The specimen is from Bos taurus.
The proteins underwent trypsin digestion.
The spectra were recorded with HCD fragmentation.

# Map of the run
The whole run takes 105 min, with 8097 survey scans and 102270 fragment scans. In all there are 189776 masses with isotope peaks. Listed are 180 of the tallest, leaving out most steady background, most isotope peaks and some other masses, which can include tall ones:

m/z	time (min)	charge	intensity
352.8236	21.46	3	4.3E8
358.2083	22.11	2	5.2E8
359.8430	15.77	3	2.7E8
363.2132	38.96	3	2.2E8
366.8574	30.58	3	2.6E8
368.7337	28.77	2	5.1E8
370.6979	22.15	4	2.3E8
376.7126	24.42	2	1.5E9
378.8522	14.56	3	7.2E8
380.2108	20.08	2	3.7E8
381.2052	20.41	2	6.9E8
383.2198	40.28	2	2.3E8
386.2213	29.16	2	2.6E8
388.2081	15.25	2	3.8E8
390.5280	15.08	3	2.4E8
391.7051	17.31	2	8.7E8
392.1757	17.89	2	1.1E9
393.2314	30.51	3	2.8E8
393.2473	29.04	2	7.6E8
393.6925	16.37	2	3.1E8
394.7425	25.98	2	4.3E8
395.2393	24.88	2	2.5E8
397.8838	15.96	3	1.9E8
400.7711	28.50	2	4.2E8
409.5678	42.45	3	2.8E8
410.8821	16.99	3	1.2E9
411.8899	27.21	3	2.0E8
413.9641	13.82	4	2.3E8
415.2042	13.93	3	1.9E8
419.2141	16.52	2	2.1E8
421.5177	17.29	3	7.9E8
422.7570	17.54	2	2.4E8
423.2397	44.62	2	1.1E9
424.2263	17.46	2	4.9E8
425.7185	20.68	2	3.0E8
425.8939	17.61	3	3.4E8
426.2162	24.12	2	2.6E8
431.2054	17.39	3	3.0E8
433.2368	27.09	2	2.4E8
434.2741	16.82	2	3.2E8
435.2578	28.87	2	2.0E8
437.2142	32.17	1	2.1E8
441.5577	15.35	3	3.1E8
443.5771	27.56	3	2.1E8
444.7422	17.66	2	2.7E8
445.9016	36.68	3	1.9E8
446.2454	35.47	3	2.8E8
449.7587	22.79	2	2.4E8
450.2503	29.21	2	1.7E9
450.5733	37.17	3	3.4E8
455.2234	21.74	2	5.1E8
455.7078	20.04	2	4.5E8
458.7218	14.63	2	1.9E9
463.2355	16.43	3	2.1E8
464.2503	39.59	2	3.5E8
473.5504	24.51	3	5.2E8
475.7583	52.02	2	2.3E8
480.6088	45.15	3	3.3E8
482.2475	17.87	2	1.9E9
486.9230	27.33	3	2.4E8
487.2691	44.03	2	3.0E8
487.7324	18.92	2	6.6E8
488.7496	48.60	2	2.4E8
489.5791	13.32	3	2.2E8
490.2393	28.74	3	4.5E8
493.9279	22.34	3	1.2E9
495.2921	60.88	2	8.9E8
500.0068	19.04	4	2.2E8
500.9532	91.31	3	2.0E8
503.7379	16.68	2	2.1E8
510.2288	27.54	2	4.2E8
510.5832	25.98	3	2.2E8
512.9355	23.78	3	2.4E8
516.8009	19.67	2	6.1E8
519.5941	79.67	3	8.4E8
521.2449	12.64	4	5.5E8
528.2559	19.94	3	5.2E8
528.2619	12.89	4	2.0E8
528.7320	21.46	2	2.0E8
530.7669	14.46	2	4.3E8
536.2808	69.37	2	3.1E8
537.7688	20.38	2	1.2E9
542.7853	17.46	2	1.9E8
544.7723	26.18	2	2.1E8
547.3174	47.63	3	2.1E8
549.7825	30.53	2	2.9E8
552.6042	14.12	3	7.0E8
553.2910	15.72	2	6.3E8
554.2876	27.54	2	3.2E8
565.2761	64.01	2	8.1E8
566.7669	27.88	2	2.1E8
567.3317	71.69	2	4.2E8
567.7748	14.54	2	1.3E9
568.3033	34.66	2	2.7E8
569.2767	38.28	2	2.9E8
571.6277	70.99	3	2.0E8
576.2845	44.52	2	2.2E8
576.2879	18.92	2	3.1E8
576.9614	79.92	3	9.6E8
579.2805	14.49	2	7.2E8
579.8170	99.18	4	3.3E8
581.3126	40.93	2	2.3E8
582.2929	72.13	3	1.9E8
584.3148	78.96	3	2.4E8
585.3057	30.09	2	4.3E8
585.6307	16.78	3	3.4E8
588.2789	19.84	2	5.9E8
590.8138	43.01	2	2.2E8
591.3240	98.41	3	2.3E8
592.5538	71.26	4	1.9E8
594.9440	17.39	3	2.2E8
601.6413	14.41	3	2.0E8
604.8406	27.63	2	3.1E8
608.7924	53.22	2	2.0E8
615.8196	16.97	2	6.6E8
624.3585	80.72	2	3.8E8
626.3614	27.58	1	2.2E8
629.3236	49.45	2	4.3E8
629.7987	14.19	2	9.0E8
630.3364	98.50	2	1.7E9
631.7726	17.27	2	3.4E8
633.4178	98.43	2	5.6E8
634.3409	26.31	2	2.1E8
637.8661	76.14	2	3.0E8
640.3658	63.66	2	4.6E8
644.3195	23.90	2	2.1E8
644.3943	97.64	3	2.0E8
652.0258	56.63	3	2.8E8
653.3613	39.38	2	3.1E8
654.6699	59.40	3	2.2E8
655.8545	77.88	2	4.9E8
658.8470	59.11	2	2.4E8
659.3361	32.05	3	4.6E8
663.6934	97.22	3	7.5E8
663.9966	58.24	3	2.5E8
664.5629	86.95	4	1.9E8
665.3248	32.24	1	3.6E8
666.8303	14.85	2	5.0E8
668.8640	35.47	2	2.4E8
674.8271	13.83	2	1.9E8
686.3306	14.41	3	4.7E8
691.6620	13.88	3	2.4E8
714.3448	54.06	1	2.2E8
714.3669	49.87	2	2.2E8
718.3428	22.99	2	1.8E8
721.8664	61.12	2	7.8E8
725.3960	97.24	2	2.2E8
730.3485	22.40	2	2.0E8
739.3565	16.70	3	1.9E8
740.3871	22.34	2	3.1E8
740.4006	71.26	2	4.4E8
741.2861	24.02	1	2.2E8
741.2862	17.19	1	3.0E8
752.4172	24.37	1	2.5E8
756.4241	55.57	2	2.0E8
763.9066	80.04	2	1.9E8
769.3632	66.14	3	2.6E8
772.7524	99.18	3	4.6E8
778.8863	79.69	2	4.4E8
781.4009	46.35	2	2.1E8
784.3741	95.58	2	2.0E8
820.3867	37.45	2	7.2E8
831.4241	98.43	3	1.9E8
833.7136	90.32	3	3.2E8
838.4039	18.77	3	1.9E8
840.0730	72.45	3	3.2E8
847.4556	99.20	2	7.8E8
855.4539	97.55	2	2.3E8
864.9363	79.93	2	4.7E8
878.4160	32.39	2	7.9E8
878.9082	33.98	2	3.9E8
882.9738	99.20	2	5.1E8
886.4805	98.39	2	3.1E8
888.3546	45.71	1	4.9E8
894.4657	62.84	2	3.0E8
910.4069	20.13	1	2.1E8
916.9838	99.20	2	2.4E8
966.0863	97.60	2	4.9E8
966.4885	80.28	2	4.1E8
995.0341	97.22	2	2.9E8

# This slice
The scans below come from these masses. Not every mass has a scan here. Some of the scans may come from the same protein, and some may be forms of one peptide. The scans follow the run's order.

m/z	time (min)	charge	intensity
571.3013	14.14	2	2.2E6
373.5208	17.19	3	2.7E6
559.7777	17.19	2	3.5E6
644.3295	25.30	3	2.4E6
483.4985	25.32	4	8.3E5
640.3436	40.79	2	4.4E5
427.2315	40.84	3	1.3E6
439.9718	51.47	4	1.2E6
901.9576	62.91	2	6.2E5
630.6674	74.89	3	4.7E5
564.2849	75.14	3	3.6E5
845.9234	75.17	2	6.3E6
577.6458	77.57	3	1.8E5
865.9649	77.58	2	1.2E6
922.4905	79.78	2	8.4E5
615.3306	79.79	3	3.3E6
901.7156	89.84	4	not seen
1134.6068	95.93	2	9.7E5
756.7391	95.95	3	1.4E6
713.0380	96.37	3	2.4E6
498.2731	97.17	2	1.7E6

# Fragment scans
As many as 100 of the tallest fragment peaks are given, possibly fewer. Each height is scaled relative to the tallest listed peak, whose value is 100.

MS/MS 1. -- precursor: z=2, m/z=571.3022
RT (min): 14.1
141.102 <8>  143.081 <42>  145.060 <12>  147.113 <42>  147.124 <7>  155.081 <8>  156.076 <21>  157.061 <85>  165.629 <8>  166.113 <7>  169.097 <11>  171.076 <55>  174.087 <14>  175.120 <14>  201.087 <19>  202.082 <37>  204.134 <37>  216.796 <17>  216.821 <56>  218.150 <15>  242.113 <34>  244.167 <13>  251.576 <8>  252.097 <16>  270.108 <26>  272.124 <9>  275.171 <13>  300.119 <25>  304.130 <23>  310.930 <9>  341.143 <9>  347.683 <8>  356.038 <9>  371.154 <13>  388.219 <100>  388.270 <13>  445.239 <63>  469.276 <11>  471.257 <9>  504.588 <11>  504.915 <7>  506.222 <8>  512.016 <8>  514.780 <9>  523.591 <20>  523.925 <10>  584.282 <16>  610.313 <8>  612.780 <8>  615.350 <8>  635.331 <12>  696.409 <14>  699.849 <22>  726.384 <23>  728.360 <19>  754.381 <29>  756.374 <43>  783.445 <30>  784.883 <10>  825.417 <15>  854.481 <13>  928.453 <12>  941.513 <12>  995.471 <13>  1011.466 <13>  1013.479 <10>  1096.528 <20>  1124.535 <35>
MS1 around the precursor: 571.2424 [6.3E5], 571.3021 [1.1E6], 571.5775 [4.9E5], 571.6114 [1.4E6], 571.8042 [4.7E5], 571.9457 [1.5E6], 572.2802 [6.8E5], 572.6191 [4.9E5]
Best candidate: [+42.0106]-ASSASARPPAGK (99%)
Fragment annotation: 147.113 is y1, 204.134 is y2, 275.171 is y3, 469.276 is y5, 696.409 is y7, 783.445 is y8, 854.481 is y9, 941.513 is y10, 471.257 is y10^2+, 514.780 is y11^2+, 201.087 is b2, 270.108 is b3-H2O, 341.143 is b4-H2O

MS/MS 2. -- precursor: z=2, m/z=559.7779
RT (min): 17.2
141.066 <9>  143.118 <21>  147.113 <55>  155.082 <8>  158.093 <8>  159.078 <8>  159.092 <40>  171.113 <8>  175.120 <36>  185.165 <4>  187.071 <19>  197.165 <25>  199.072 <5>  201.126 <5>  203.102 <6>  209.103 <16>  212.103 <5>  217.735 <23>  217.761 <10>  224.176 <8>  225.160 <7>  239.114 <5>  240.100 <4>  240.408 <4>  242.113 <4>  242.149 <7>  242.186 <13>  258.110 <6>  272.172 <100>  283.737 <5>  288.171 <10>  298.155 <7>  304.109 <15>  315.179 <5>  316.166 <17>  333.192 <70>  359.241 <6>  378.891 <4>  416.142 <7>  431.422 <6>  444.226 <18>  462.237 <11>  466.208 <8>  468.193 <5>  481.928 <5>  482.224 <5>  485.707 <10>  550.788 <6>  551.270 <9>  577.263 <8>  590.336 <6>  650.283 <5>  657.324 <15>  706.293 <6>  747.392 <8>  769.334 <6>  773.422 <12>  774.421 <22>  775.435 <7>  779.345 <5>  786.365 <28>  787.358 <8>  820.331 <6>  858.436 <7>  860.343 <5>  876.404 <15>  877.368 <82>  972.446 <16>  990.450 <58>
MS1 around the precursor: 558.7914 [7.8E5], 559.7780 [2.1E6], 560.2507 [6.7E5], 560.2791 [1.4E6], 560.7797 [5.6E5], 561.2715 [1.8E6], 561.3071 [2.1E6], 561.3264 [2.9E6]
Best candidate: KLGNEDEWK (99%)
Fragment annotation: 147.113 is y1, 333.192 is y2, 462.237 is y3, 577.263 is y4, 706.293 is y5, 820.331 is y6, 877.368 is y7, 990.450 is y8, 242.186 is b2, 657.324 is b6, 786.365 is b7, 972.446 is b8, 315.179 is y2-H2O, 316.166 is y2-NH3, 444.226 is y3-H2O, 860.343 is y7-NH3, 224.176 is b2-H2O, 225.160 is b2-NH3, 769.334 is b7-NH3, 551.270 is precursor-NH3^2+, 143.118 is internal LG-CO, 171.113 is internal LG, 416.142 is internal GNED, 159.092 is imm. W

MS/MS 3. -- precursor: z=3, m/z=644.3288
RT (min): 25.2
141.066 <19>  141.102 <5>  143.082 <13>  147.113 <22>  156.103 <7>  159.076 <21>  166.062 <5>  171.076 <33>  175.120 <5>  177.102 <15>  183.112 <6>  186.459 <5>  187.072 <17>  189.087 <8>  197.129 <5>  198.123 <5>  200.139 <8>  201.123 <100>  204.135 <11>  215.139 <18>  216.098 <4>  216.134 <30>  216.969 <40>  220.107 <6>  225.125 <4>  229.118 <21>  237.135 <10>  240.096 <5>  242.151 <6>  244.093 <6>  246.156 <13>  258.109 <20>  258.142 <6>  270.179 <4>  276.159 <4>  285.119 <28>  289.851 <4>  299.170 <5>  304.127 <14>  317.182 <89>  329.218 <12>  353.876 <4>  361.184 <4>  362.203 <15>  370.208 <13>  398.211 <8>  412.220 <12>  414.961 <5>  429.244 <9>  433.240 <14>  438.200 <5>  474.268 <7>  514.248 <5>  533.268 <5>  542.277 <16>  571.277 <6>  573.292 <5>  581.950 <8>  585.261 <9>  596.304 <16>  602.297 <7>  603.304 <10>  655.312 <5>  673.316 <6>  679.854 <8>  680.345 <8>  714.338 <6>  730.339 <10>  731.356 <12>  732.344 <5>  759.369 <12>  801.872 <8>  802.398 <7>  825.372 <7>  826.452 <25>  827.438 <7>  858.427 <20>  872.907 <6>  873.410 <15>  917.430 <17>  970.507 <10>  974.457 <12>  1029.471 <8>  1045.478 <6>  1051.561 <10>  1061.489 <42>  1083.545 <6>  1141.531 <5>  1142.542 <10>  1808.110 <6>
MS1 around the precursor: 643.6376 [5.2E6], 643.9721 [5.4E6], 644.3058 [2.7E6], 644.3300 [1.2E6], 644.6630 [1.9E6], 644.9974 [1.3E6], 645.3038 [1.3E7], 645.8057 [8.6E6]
Best candidate: SKIEDIRLEQENEAEK (90%)
Fragment annotation: 147.113 is y1, 276.159 is y2, 679.854 is y11^2+, 801.872 is y13^2+, 858.427 is y14^2+, 216.134 is b2, 329.218 is b3, 573.292 is b5, 258.142 is y2-H2O, 198.123 is b2-H2O
Apparently also in the isolation window: DISTNYYASQK (2+), giving 229.118 is b2, 362.203 is y3, 433.240 is y4, 596.304 is y5, 759.369 is y6, 873.410 is y7, 974.457 is y8, 1061.489 is y9

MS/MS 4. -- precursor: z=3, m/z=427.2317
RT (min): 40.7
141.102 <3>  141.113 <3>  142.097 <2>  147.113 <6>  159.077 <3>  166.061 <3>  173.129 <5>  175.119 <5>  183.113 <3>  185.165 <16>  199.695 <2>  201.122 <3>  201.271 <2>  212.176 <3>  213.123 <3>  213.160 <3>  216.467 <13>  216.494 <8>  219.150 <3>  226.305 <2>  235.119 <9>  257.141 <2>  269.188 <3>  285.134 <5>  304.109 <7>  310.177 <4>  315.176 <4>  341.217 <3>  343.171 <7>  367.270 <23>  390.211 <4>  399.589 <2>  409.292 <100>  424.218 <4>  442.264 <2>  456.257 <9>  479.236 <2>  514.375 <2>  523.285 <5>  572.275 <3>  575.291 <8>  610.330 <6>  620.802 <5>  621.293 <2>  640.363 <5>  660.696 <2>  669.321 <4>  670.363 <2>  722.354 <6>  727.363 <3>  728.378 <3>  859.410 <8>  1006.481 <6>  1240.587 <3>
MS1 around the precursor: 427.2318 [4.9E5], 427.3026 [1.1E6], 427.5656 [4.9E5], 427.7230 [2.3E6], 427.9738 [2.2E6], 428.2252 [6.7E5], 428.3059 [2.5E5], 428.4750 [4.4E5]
Best candidate: GRELPGFVNYK (90%)
Fragment annotation: 147.113 is y1, 310.177 is y2, 424.218 is y3, 523.285 is y4, 670.363 is y5, 727.363 is y6, 343.171 is b3, 456.257 is b4, 610.330 is b6, 315.176 is a3
Apparently also in the isolation window: VLSAPPHFHFGQTNR (4+), giving 175.119 is y1, 213.160 is b2, 390.211 is y3, 575.291 is y5, 722.354 is y6, 859.410 is y7, 1006.481 is y8, 1240.587 is y10

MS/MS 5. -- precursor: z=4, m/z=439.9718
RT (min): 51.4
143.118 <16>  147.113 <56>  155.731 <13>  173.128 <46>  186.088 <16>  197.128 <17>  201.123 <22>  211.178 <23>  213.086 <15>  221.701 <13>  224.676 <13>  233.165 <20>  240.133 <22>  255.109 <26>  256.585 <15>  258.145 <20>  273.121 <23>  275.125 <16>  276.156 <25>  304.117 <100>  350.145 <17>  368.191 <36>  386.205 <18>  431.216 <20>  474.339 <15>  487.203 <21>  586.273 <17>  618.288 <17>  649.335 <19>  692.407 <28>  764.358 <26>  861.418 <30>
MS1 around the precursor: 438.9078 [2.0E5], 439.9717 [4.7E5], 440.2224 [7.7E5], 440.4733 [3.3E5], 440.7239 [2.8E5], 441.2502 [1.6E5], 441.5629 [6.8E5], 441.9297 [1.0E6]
Best candidate: QGSLYSLFPDHHVEK (99%)
Fragment annotation: 147.113 is y1, 276.156 is y2, 649.335 is y5, 764.358 is y6, 861.418 is y7, 431.216 is y7^2+, 186.088 is b2, 273.121 is b3, 386.205 is b4, 258.145 is y2-H2O, 255.109 is b3-H2O, 368.191 is b4-H2O, 618.288 is b6-H2O, 173.128 is internal SL-CO, 201.123 is internal SL, 213.086 is internal PD, 275.125 is internal HH, 350.145 is internal PDH, 487.203 is internal PDHH, 586.273 is internal PDHHV

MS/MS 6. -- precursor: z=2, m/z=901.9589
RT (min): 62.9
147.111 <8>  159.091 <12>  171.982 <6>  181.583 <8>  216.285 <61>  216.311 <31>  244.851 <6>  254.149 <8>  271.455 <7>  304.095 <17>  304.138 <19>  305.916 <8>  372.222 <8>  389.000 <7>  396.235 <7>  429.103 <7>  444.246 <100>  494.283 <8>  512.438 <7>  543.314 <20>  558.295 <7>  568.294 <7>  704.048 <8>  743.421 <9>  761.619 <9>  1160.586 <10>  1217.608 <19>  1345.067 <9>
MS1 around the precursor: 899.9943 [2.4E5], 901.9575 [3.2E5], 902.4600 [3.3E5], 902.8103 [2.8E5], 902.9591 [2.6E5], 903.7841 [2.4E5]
Best candidate: LTGAGWGGC[+57.0215]TVSIVPAEK (90%)
Fragment annotation: 147.111 is y1, 444.246 is y4, 543.314 is y5, 743.421 is y7, 1160.586 is y11, 1217.608 is y12, 254.149 is b3-H2O, 159.091 is imm. W

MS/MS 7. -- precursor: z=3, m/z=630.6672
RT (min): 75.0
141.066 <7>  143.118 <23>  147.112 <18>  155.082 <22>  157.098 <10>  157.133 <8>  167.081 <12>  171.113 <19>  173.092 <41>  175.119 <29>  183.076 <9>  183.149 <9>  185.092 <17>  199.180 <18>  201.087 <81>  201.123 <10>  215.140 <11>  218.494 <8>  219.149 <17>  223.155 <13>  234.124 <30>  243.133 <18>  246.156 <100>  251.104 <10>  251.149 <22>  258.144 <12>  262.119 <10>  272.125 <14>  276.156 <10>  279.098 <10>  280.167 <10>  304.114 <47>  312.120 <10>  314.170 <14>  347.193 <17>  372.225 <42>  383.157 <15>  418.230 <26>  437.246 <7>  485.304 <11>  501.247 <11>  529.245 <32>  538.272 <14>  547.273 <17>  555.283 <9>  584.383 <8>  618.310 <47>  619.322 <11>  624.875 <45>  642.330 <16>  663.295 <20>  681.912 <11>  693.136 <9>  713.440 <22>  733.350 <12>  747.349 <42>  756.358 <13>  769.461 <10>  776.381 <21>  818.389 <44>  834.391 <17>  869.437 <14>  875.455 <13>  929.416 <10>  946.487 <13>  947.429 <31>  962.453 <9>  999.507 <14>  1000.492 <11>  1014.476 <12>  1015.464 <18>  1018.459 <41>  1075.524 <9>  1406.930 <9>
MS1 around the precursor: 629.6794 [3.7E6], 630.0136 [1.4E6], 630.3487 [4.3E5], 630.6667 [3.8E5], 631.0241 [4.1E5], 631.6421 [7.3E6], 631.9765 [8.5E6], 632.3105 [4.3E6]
Best candidate: none found
Part of the spectrum fits: AELEYGLVAEAEAEAAEK (3+), giving 147.112 is y1, 201.087 is b2, 276.156 is y2, 314.170 is b3, 347.193 is y3, 418.230 is y4, 547.273 is y5, 618.310 is y6, 663.295 is b6, 747.349 is y7, 776.381 is b7, 818.389 is y8, 875.455 is b8, 946.487 is b9, 947.429 is y9, 1075.524 is b10

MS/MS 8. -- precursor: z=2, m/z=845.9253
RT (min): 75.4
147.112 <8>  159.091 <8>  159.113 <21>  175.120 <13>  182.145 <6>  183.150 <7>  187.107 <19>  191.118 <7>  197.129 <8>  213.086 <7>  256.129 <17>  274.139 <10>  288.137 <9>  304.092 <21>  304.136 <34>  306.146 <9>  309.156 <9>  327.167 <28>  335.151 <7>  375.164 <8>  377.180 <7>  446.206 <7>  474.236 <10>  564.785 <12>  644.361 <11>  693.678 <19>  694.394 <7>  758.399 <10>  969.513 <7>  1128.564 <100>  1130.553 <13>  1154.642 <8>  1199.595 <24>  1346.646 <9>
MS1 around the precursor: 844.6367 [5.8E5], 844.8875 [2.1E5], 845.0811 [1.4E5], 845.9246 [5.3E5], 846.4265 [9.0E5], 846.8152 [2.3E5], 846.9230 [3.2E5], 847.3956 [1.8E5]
Best candidate: SVSAFAPLC[+57.0215]NPVLC[+57.0215]R (99%)
Fragment annotation: 175.120 is y1, 335.151 is y2, 644.361 is y5, 758.399 is y6, 1128.564 is y9, 564.785 is y9^2+, 1199.595 is y10, 1346.646 is y11, 187.107 is b2, 274.139 is b3, 256.129 is b3-H2O, 327.167 is b4-H2O, 474.236 is b5-H2O, 159.113 is a2, 197.129 is internal PV, 306.146 is internal SAF, 377.180 is internal SAFA

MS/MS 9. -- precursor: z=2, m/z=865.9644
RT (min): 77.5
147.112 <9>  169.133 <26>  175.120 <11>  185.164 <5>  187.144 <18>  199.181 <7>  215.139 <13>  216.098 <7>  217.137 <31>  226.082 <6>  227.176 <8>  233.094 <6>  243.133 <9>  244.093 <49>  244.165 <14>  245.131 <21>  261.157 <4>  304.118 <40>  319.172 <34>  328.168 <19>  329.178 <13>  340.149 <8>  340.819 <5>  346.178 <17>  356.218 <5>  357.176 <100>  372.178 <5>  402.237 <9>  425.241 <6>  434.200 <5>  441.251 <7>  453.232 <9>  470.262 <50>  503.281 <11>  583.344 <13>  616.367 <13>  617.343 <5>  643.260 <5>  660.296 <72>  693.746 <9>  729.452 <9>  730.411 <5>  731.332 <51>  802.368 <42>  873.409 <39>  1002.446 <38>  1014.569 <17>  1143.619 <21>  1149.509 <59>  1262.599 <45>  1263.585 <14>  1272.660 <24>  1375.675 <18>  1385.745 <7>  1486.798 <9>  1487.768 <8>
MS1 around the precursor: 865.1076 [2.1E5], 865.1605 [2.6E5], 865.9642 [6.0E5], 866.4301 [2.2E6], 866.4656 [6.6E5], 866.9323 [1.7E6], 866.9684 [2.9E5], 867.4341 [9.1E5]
Best candidate: IMTLEEGDIILTGTPK (99%)
Fragment annotation: 147.112 is y1, 244.165 is y2, 402.237 is y4, 503.281 is y5, 616.367 is y6, 729.452 is y7, 1014.569 is y10, 1143.619 is y11, 1272.660 is y12, 1385.745 is y13, 1486.798 is y14, 245.131 is b2, 346.178 is b3, 1487.768 is b14, 328.168 is b3-H2O, 441.251 is b4-H2O, 217.137 is a2, 372.178 is internal LEE
Apparently also in the isolation window: NELLLFEAAAPEDSGR (2+), giving 175.120 is y1, 244.093 is b2, 319.172 is y3, 357.176 is b3, 434.200 is y4, 470.262 is b4, 583.344 is b5, 660.296 is y6, 730.411 is b6, 731.332 is y7, 802.368 is y8, 873.409 is y9, 1002.446 is y10, 1149.509 is y11, 1262.599 is y12, 1375.675 is y13

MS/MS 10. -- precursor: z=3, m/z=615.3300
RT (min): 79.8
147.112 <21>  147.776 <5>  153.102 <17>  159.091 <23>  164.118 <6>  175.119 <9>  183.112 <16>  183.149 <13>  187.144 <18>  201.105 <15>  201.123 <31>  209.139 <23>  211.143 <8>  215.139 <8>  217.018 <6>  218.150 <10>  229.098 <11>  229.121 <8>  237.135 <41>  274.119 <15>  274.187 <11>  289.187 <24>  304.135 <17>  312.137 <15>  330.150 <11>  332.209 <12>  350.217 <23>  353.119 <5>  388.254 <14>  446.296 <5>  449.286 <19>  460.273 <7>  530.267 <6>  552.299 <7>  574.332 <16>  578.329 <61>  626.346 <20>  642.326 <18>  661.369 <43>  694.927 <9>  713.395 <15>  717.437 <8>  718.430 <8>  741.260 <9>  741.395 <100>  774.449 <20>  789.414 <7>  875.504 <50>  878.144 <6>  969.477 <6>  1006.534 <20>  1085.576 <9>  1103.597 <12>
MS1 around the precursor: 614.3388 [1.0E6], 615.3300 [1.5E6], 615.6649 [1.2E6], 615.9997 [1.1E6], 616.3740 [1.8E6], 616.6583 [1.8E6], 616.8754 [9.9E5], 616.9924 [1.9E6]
Best candidate: HVLVEYPMTLSWVAAK (99%)
Fragment annotation: 147.112 is y1, 218.150 is y2, 289.187 is y3, 388.254 is y4, 574.332 is y5, 661.369 is y6, 774.449 is y7, 875.504 is y8, 1006.534 is y9, 1103.597 is y10, 552.299 is y10^2+, 237.135 is b2, 350.217 is b3, 449.286 is b4, 578.329 is b5, 741.395 is b6, 969.477 is b8, 201.123 is y2-NH3, 1085.576 is y10-H2O, 332.209 is b3-H2O, 209.139 is a2, 713.395 is a6, 187.144 is internal TL-CO, 201.105 is internal PM-CO, 215.139 is internal TL, 229.098 is internal PM, 274.119 is internal SW, 312.137 is internal PMT-H2O, 330.150 is internal PMT, 530.267 is internal PMTLS, 159.091 is imm. W

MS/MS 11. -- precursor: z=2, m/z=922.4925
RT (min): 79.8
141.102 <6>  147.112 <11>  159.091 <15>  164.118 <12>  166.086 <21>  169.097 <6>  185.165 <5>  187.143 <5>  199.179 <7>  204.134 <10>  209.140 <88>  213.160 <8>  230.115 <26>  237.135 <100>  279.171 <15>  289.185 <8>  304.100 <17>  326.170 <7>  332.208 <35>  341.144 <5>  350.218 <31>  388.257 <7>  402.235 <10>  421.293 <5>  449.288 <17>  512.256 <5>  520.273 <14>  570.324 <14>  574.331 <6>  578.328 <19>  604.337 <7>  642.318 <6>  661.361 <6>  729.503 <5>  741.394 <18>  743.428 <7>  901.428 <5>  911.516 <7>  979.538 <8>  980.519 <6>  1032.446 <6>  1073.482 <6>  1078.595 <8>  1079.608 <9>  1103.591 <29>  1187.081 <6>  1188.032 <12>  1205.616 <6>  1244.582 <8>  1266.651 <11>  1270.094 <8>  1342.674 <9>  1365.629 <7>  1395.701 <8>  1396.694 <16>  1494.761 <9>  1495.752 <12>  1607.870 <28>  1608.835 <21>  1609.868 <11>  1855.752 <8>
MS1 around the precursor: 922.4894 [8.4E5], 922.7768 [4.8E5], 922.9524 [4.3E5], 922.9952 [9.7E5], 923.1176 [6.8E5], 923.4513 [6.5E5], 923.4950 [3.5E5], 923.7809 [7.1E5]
Same neutral mass as scan 10, at another charge and at about the same time. Shared peaks include that scan's b5, b6, y1, y3, y4, y5, y6 and y10.
Best candidate: HVLVEYPMTLSWVAAK (99%)
Fragment annotation: 147.112 is y1, 289.185 is y3, 388.257 is y4, 574.331 is y5, 661.361 is y6, 1103.591 is y10, 1266.651 is y11, 1395.701 is y12, 1494.761 is y13, 1607.870 is y14, 237.135 is b2, 350.218 is b3, 449.288 is b4, 578.328 is b5, 741.394 is b6, 332.208 is b3-H2O, 1608.835 is b14-H2O, 209.140 is a2, 421.293 is a4, 185.165 is internal VL-CO, 213.160 is internal VL, 159.091 is imm. W, 1495.752 is y13 M+1

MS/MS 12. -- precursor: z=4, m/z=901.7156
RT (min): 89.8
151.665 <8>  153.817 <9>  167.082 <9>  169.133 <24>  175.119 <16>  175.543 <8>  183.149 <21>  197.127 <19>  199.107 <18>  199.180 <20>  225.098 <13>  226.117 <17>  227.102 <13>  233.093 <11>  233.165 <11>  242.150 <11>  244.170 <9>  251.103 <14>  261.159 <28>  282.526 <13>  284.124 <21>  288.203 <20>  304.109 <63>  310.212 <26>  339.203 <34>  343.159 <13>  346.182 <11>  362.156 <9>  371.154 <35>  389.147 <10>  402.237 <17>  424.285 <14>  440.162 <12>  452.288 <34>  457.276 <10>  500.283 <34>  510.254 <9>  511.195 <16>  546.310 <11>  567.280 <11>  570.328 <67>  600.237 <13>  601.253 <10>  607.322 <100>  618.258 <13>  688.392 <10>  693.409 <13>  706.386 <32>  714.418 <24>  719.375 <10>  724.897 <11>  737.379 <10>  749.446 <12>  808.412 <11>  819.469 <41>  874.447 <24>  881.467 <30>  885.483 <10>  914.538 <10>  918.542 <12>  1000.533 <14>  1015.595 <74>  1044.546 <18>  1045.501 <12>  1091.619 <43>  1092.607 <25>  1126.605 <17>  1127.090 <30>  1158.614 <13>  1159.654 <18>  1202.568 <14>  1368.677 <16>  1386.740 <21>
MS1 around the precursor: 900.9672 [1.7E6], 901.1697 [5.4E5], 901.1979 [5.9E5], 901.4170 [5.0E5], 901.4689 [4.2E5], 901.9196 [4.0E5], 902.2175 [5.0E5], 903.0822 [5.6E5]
Best candidate: EMQSAAPSEPVLFLKPSTAYAPEGSPVLVPAYTR (90%)
Fragment annotation: 175.119 is y1, 607.322 is y5, 706.386 is y6, 819.469 is y7, 918.542 is y8, 1015.595 is y9, 1159.654 is y11, 389.147 is b3, 618.258 is b6, 600.237 is b6-H2O, 233.093 is a2, 284.124 is internal PEG, 310.212 is internal PVL, 371.154 is internal PEGS, 510.254 is internal PSEPV, 567.280 is internal PEGSPV

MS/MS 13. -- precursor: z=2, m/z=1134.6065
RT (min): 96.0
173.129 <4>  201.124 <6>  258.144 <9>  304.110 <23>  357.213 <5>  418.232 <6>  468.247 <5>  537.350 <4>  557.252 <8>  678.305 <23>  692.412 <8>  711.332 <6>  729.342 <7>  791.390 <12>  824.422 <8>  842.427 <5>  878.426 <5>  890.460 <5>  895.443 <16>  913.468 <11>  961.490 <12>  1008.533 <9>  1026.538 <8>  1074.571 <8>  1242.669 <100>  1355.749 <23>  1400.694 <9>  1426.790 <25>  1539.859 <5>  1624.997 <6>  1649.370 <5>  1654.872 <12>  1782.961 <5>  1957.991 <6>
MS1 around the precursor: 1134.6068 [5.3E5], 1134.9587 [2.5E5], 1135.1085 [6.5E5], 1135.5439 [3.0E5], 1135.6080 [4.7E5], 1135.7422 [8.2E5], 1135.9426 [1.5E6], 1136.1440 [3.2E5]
Best candidate: SLGVEQDLALPAIAVIGDQSSGK (99%)
Fragment annotation: 678.305 is y7, 791.390 is y8, 890.460 is y9, 961.490 is y10, 1074.571 is y11, 1242.669 is y13, 1355.749 is y14, 1426.790 is y15, 1539.859 is y16, 1782.961 is y18, 201.124 is b2, 258.144 is b3, 357.213 is b4, 729.342 is b7, 842.427 is b8, 913.468 is b9, 1026.538 is b10, 468.247 is b5-H2O, 711.332 is b7-H2O, 824.422 is b8-H2O, 895.443 is b9-H2O, 1008.533 is b10-H2O, 173.129 is a2

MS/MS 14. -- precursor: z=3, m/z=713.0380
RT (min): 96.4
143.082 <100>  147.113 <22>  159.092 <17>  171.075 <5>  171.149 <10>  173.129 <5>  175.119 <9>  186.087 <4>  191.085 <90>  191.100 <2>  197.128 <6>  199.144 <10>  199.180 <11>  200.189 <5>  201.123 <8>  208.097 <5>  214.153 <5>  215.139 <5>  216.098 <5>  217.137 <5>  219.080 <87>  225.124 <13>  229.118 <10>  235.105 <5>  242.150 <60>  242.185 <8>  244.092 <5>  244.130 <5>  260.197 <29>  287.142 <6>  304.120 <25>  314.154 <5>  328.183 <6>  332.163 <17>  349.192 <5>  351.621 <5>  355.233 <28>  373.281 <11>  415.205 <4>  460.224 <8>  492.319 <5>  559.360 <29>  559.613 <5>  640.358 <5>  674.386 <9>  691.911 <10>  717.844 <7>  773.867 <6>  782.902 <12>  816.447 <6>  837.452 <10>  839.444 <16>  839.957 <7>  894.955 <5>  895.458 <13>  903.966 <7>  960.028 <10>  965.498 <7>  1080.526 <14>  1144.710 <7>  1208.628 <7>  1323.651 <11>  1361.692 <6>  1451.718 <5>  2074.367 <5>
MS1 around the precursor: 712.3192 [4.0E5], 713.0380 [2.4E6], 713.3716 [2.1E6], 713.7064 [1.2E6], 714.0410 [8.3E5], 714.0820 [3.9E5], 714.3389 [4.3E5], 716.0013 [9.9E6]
Best candidate: SMLQLLQDKDQYDWLLK (99%)
Fragment annotation: 147.113 is y1, 260.197 is y2, 373.281 is y3, 559.360 is y4, 674.386 is y5, 837.452 is y6, 965.498 is y7, 1080.526 is y8, 1208.628 is y9, 1323.651 is y10, 1451.718 is y11, 782.902 is y12^2+, 839.444 is y13^2+, 960.028 is y15^2+, 219.080 is b2, 332.163 is b3, 460.224 is b4, 242.185 is y2-H2O, 717.844 is y11-NH3^2+, 894.955 is y14-NH3^2+, 314.154 is b3-H2O, 191.085 is a2, 214.153 is internal LQ-CO, 216.098 is internal QD-CO, 242.150 is internal LQ, 244.092 is internal QD, 244.130 is internal DK, 355.233 is internal LQL, 159.092 is imm. W

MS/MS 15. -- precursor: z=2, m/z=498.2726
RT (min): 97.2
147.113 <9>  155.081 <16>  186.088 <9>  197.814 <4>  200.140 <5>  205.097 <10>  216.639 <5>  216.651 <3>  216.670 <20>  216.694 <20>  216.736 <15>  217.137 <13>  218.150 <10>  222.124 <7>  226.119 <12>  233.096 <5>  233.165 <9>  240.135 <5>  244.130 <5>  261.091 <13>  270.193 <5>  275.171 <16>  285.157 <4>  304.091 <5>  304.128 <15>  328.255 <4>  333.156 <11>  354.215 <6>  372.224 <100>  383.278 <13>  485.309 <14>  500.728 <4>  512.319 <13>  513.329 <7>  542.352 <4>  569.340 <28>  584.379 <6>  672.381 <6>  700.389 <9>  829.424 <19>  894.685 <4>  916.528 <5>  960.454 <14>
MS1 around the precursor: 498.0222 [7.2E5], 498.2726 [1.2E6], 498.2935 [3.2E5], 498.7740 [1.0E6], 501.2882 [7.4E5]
Best candidate: MELHIPQK (95%)
Fragment annotation: 147.113 is y1, 275.171 is y2, 372.224 is y3, 485.309 is y4, 261.091 is b2, 354.215 is y3-H2O, 233.096 is a2

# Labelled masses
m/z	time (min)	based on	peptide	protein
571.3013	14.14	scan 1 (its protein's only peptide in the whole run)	[+42.0106]-ASSASARPPAGK	ZNF830 (rests on one peptide)
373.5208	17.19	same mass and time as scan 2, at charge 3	KLGNEDEWK	MX1
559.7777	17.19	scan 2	KLGNEDEWK	MX1
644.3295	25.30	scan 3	SKIEDIRLEQENEAEK	MX1
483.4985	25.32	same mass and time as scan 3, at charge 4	SKIEDIRLEQENEAEK	MX1
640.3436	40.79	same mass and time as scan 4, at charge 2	GRELPGFVNYK	MX1
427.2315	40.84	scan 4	GRELPGFVNYK	MX1
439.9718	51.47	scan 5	QGSLYSLFPDHHVEK	RGN
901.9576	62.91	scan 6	LTGAGWGGC[+57.0215]TVSIVPAEK	GALK2
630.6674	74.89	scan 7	unknown	-
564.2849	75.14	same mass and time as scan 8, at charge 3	SVSAFAPLC[+57.0215]NPVLC[+57.0215]R	ESD
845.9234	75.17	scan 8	SVSAFAPLC[+57.0215]NPVLC[+57.0215]R	ESD
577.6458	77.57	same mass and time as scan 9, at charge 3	IMTLEEGDIILTGTPK	FAHD1
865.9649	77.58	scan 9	IMTLEEGDIILTGTPK	FAHD1
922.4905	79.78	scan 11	HVLVEYPMTLSWVAAK	BLVRA
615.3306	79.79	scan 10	HVLVEYPMTLSWVAAK	BLVRA
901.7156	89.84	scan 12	EMQSAAPSEPVLFLKPSTAYAPEGSPVLVPAYTR	FAHD1
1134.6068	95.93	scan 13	SLGVEQDLALPAIAVIGDQSSGK	MX1
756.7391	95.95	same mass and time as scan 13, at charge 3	SLGVEQDLALPAIAVIGDQSSGK	MX1
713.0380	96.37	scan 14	SMLQLLQDKDQYDWLLK	MX1
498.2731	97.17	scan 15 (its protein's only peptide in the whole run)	MELHIPQK	STK35 (rests on one peptide)

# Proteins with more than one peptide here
- Scans 2, 3, 4, 13 and 14: 5 peptides of Interferon-induced GTP-binding protein Mx1 (MX1, P79135). These scans cover residues 50-72, 102-110, 431-441, 493-508 and 601-617 of its 648 residues.
- Scans 9 and 12: 2 peptides of Oxaloacetate tautomerase FAHD1, mitochondrial (FAHD1, Q2HJ98). These scans cover residues 30-63 and 176-191 of its 221 residues.